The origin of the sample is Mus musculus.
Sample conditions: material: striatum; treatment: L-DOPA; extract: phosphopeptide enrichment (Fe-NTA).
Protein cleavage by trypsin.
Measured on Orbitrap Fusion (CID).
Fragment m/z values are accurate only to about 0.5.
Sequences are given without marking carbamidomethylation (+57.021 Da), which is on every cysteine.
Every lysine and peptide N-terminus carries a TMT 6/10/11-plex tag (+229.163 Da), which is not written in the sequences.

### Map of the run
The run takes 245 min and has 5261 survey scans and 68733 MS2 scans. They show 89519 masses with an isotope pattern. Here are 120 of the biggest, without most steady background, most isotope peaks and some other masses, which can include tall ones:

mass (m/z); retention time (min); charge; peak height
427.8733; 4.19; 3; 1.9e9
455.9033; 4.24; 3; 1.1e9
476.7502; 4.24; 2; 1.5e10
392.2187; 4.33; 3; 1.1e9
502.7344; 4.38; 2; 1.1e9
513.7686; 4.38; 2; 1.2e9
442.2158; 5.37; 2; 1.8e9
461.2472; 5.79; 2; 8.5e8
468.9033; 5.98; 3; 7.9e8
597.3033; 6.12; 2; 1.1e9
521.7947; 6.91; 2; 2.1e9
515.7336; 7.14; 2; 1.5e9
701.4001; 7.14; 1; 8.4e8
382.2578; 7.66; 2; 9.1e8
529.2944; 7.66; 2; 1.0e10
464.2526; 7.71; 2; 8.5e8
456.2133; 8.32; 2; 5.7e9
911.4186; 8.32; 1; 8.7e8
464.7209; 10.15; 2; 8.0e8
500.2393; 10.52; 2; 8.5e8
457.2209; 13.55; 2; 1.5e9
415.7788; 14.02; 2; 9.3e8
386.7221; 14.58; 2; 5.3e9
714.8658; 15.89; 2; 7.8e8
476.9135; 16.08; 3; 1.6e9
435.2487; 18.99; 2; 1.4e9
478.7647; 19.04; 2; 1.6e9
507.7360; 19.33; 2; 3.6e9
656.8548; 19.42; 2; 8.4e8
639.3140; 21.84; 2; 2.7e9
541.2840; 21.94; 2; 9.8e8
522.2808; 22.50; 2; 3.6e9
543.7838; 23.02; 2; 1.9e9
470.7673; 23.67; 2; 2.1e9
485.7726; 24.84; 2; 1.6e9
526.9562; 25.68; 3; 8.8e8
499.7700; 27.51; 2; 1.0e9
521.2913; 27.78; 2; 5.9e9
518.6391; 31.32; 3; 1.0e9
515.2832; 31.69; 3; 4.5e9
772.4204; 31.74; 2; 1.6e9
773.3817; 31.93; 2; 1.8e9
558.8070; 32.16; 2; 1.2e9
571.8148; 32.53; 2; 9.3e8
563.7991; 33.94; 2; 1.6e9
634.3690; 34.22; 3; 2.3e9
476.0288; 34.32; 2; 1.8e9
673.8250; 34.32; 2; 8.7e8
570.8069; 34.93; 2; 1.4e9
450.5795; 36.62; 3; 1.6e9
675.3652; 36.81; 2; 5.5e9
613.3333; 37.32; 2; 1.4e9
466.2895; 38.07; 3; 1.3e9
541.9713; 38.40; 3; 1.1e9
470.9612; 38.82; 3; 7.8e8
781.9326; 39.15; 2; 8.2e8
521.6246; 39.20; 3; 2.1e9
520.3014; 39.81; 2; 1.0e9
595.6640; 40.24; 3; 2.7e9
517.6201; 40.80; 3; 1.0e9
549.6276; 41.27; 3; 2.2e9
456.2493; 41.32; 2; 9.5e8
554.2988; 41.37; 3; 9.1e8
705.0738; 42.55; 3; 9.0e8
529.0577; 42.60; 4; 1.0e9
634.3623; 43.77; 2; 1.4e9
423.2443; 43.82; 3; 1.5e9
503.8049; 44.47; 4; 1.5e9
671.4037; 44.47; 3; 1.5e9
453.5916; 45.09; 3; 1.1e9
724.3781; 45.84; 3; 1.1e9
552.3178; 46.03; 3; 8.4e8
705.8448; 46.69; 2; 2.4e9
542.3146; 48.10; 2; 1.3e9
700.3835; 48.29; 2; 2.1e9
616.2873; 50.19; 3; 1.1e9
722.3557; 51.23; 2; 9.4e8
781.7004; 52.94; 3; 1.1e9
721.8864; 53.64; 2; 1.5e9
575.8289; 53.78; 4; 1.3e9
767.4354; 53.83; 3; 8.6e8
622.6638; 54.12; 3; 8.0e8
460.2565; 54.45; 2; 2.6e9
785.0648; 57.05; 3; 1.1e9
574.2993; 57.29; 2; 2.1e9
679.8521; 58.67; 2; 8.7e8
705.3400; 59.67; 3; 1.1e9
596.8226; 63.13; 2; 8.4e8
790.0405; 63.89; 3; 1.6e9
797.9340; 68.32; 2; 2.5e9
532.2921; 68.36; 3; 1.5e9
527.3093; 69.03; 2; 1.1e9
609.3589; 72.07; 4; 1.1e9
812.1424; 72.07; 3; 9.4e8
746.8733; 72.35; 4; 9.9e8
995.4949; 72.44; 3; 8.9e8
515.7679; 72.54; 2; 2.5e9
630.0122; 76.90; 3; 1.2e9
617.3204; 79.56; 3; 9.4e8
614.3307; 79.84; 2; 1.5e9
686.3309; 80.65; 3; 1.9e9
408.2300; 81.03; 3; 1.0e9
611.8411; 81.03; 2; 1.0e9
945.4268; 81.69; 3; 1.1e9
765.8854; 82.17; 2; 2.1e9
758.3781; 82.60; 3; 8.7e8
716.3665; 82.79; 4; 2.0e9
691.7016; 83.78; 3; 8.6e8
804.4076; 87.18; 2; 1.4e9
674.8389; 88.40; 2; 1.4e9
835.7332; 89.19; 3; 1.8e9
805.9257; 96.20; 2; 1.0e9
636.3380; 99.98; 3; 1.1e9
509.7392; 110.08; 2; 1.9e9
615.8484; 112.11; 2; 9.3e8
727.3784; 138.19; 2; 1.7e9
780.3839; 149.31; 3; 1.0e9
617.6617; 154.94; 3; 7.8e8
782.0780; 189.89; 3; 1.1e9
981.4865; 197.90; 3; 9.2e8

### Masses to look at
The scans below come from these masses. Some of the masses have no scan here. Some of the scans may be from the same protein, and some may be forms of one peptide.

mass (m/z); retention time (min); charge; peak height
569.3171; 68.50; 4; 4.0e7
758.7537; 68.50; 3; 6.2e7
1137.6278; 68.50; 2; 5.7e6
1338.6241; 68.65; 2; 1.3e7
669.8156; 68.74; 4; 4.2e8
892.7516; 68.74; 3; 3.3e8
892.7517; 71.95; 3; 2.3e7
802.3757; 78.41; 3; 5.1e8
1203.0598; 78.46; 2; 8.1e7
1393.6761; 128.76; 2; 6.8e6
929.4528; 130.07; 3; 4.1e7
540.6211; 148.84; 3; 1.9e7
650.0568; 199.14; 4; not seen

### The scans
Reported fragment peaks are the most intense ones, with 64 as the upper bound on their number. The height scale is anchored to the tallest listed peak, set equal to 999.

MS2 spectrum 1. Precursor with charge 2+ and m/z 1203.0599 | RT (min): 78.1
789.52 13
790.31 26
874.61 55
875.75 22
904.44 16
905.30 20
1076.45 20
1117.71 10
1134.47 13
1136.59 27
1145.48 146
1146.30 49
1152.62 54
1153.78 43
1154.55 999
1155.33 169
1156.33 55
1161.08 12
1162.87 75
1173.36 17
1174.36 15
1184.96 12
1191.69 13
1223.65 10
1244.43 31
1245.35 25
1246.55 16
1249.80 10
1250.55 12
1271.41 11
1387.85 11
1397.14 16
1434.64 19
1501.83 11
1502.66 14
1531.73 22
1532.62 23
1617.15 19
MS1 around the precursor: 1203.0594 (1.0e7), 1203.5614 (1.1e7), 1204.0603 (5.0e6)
Best candidate: TAKDS[Phospho]DDDDDVTVTVDR [90%]
Protein: Syntaxin-1A (Stx1a, O35526)
Identified fragments: y13 at 1531.73, b4 at 874.61, precursor-H3PO4^2 at 1154.55, b4+i at 875.75, y13+i at 1532.62

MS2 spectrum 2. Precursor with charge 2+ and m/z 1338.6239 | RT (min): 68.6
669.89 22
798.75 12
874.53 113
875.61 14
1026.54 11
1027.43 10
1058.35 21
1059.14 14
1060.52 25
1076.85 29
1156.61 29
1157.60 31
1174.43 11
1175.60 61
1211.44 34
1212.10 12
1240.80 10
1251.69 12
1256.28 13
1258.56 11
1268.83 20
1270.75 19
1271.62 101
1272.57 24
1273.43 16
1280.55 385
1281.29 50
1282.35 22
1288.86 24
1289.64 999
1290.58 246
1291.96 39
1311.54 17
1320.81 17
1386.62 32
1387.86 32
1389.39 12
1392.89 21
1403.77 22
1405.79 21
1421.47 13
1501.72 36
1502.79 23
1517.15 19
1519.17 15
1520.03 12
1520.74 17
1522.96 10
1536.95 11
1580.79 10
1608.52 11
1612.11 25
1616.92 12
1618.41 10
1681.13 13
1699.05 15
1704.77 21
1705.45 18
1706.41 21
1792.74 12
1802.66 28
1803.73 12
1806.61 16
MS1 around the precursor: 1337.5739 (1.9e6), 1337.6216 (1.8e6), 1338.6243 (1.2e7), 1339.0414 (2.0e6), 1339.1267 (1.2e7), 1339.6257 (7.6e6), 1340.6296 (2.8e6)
Best candidate: TAKDS[Phospho]DDDDDVTVTVDRDR [85%]
Protein: Syntaxin-1A (Stx1a, O35526)
Identified fragments: y9 at 1060.52, y10 at 1175.60, y12 at 1405.79, y15 at 1802.66, b4 at 874.53, b6 at 1156.61, b7 at 1271.62, b8 at 1386.62, b9 at 1501.72, y10-H2O at 1157.60, y15-H3PO4 at 1704.77, b9-H3PO4 at 1403.77, precursor-H3PO4^2 at 1289.64, b4+i at 875.61, y15+i at 1803.73

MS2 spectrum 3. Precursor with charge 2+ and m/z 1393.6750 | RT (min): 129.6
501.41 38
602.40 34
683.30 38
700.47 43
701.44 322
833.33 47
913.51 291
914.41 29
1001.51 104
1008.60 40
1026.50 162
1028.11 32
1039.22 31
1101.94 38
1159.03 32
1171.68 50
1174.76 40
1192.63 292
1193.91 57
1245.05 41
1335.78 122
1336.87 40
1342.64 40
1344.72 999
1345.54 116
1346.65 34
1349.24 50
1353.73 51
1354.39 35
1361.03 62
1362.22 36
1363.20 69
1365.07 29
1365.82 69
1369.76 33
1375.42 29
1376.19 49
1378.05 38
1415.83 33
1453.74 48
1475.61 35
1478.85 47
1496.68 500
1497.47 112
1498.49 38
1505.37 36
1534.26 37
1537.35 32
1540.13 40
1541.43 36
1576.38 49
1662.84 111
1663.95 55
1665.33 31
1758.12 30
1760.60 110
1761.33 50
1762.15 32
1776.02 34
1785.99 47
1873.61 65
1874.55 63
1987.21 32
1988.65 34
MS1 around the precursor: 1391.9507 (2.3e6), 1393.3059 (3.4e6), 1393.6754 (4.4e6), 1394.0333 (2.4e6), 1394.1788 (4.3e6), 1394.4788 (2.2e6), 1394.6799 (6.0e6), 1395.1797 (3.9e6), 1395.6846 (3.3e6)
Best candidate: AAETVPDLPS[Phospho]PPTEAPAPASNTSTR [95%]
Protein: TOM1-like protein 2 (Tom1l2, Q5SRX1)
Identified fragments: y8 at 833.33, y10 at 1001.51, y14^2 at 700.47, y15 at 1496.68, y17 at 1760.60, b3 at 501.41, b4 at 602.40, b5 at 701.44, b7 at 913.51, b8 at 1026.50, b15 at 1785.99, y15-H2O at 1478.85, y17-H3PO4 at 1662.84, y18-H3PO4 at 1776.02, y23-H3PO4^2 at 1159.03, b5-H2O at 683.30, b8-H2O at 1008.60, b10-H3PO4 at 1192.63, b11-H2O at 1369.76, precursor-H3PO4^2 at 1344.72, b7+i at 914.41, y17-H3PO4+i at 1663.95

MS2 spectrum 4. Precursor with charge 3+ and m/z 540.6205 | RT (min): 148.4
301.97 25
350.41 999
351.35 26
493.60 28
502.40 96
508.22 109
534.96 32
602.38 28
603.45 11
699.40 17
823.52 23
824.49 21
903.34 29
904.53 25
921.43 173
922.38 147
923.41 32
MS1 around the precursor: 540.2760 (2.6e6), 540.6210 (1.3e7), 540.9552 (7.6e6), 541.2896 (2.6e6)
Best candidate: YLS[Phospho]FTPPEK [75%]; else YLSFT[Phospho]PPEK [5%]
Protein: Serine/threonine-protein kinase PAK 2 (Pak2, Q8CIN4), if the peptide is right
Identified fragments for the first candidate: y3 at 602.38, y3^2 at 301.97, y4 at 699.40, y4^2 at 350.41, b5 at 921.43, b5-H3PO4 at 823.52, b5-H2O at 903.34, precursor-H3PO4^3 at 508.22, precursor-H2O^3 at 534.96, y3+i at 603.45

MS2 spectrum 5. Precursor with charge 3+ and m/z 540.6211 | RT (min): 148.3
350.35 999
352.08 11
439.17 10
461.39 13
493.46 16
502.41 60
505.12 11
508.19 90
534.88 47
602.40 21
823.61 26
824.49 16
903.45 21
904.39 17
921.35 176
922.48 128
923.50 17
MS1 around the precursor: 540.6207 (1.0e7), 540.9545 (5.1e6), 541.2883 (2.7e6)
Best candidate: YLS[Phospho]FTPPEK [75%]; else Y[Phospho]LSFTPPEK [5%]; else YLSFT[Phospho]PPEK [5%]
Protein: Serine/threonine-protein kinase PAK 2 (Pak2, Q8CIN4)
Identified fragments for the first candidate: y3 at 602.40, y4^2 at 350.35, b5 at 921.35, b5-H3PO4 at 823.61, b5-H2O at 903.45, precursor-H3PO4^3 at 508.19, precursor-H2O^3 at 534.88, b5-H3PO4+i at 824.49, b5+i at 922.48

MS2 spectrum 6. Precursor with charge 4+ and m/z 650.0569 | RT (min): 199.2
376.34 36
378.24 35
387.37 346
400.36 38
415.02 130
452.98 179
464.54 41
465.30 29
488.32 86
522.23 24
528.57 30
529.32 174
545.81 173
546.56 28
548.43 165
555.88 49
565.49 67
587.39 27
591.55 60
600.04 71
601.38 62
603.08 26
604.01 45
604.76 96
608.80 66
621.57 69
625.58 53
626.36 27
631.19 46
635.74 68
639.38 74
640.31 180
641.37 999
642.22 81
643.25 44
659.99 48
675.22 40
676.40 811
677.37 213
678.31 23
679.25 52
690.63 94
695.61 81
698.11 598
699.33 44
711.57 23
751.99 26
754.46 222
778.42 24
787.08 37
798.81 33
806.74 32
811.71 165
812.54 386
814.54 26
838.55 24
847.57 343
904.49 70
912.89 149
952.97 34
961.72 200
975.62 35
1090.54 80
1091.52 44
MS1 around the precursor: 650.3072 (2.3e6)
Best candidate: GIEFPMADLDALS[Phospho]PIHT[Phospho]PQR [99%]
Protein: TOM1-like protein 2 (Tom1l2, Q5SRX1)
Identified fragments: y8^2 at 548.43, y9^2 at 604.76, y10^2 at 640.31, y11^2 at 698.11, y12^2 at 754.46, y13^2 at 811.71, y14^2 at 847.57, y15^2 at 912.89, y16^2 at 961.72, y16^3 at 641.37, y17^3 at 690.63, b3 at 529.32, b4 at 676.40, b5^2 at 387.37, b6 at 904.49, b6^2 at 452.98, b7 at 975.62, b7^2 at 488.32, b8^2 at 545.81, b11^2 at 695.61, b4+i at 677.37

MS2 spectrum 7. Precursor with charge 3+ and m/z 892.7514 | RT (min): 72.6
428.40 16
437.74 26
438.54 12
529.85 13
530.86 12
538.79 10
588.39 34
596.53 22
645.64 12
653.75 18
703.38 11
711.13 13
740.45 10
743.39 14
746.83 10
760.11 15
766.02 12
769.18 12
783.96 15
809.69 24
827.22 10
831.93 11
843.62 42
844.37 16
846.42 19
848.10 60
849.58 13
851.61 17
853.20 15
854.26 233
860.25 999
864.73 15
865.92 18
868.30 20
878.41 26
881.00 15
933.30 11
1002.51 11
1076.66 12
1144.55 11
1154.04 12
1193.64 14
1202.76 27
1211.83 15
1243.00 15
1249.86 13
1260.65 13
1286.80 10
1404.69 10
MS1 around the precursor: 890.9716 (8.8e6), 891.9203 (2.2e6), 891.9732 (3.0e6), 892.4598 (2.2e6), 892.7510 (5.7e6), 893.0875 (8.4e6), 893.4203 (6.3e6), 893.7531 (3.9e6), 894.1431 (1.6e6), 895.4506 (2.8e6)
Best candidate: TAKDS[Phospho]DDDDDVTVTVDRDR [80%]; else TAKDSDDDDDVT[Phospho]VTVDRDR [5%]; else TAKDSDDDDDVTVT[Phospho]VDRDR [5%]
Protein: Syntaxin-1A (Stx1a, O35526)
Identified fragments for the first candidate: y10^2 at 588.39, b4^2 at 437.74, y7-NH3 at 843.62, b18-H3PO4^2 at 1202.76, precursor-H3PO4^3 at 860.25

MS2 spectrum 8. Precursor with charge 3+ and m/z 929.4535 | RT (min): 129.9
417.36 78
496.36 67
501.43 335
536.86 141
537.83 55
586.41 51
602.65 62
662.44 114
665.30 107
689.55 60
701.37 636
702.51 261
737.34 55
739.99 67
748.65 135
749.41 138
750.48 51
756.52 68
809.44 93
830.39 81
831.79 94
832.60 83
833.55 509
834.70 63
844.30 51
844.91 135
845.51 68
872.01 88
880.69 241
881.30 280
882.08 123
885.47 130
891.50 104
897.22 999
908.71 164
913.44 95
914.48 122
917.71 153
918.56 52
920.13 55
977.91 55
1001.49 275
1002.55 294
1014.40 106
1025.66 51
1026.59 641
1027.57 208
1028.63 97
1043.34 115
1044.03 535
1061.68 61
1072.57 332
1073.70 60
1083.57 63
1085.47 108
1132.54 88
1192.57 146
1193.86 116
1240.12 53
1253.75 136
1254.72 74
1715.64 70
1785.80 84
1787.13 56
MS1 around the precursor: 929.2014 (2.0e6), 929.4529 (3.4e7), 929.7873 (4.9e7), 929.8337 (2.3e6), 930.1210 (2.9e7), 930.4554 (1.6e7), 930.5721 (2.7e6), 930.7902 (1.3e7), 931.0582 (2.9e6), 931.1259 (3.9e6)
The same neutral mass as scan 3, at another charge and at about the same time. Recurring here: that scan's b5, b7, b8, b15, y8 and y10.
Best candidate: AAETVPDLPS[Phospho]PPTEAPAPASNTSTR [80%]; else AAETVPDLPSPPT[Phospho]EAPAPASNTSTR [10%]
Protein: TOM1-like protein 2 (Tom1l2, Q5SRX1)
Identified fragments for the first candidate: y6 at 665.30, y8 at 833.55, y8^2 at 417.36, y10 at 1001.49, y11 at 1072.57, y11^2 at 536.86, y17^2 at 881.30, y20^2 at 1043.34, b5 at 701.37, b7 at 913.44, b8 at 1026.59, b15 at 1785.80, b19^2 at 1061.68, y15-H2O^2 at 739.99, y17-H2O^2 at 872.01, b10-H3PO4 at 1192.57, b15-H3PO4^2 at 844.91, a7 at 885.47, b3 or y10^2 at 501.43, precursor-H3PO4^3 at 897.22, b5+i at 702.51, y8+i at 834.70, b8+i at 1027.57, y11+i at 1073.70

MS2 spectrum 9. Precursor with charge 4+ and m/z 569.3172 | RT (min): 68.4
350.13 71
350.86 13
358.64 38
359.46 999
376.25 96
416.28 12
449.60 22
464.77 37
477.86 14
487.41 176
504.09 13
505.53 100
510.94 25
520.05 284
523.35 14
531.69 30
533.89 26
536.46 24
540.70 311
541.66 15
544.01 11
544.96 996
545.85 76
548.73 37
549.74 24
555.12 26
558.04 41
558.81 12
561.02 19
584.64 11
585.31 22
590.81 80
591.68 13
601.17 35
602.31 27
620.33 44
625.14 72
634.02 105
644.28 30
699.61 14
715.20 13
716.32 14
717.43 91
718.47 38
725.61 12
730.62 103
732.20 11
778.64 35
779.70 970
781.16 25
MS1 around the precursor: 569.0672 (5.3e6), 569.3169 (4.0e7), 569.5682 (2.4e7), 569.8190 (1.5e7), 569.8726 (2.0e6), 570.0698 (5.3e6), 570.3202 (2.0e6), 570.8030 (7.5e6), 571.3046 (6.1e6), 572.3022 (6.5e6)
Best candidate: KHSAILAS[Phospho]PNPDEK [90%]; else KHS[Phospho]AILASPNPDEK [10%]
Protein: Syntaxin-1A (Stx1a, O35526)
Identified fragments for the first candidate: y1 at 376.25, y2 at 505.53, y3 at 620.33, y4 at 717.43, y4^2 at 359.46, b10^2 at 779.70, b13^3 at 634.02, b8-H3PO4^2 at 625.14, b10-H3PO4^2 at 730.62, y2-H2O or b10-H3PO4^3 at 487.41, b10^3 or b11-H3PO4^3 at 520.05, b7^2 or b12^3 at 590.81, precursor-H3PO4^4 at 544.96, y4+i at 718.47

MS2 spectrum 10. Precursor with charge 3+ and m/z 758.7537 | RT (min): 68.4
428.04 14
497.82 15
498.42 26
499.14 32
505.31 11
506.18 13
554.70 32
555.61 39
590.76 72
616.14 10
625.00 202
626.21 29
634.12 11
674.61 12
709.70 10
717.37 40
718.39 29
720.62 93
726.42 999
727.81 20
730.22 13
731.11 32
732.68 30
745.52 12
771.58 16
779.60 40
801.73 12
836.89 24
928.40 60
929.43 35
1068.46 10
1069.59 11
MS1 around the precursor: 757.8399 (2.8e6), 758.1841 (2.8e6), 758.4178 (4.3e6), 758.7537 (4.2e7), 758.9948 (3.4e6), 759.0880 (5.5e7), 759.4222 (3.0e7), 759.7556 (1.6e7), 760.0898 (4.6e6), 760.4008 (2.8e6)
Best candidate: KHSAILAS[Phospho]PNPDEK [99%]
Protein: Syntaxin-1A (Stx1a, O35526)
Identified fragments: y4 at 717.37, y6 at 928.40, y11^2 at 732.68, b5^2 at 498.42, y7-H3PO4^2 at 499.14, b8-H3PO4^2 at 625.00, b12-H3PO4^2 at 836.89, precursor-H3PO4^3 at 726.42, y6+i at 929.43

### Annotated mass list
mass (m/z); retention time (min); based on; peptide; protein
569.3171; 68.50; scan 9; KHSAILAS[Phospho]PNPDEK (site uncertain); Stx1a
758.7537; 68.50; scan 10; KHSAILAS[Phospho]PNPDEK; Stx1a
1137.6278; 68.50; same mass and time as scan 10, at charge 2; KHSAILAS[Phospho]PNPDEK; Stx1a
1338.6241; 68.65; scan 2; TAKDS[Phospho]DDDDDVTVTVDRDR; Stx1a
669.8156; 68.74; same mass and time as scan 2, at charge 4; TAKDS[Phospho]DDDDDVTVTVDRDR; Stx1a
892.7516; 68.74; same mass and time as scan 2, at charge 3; TAKDS[Phospho]DDDDDVTVTVDRDR; Stx1a
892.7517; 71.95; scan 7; TAKDS[Phospho]DDDDDVTVTVDRDR (site uncertain); Stx1a
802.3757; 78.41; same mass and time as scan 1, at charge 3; TAKDS[Phospho]DDDDDVTVTVDR; Stx1a
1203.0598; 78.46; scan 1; TAKDS[Phospho]DDDDDVTVTVDR; Stx1a
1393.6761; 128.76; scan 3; AAETVPDLPS[Phospho]PPTEAPAPASNTSTR; Tom1l2
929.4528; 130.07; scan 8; AAETVPDLPS[Phospho]PPTEAPAPASNTSTR (site uncertain); Tom1l2
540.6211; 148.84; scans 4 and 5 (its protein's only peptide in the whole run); YLS[Phospho]FTPPEK (site uncertain); Pak2 (rests on one peptide)
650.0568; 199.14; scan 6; GIEFPMADLDALS[Phospho]PIHT[Phospho]PQR; Tom1l2

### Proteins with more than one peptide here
- Scans 1, 2, 7, 9 and 10: 3 peptides of Syntaxin-1A (Stx1a, O35526). These scans cover residues 10-28 and 57-70 of its 288 residues.
- Scans 3, 6 and 8: 2 peptides of TOM1-like protein 2 (Tom1l2, Q5SRX1). These scans cover residues 148-167 and 470-494 of its 507 residues.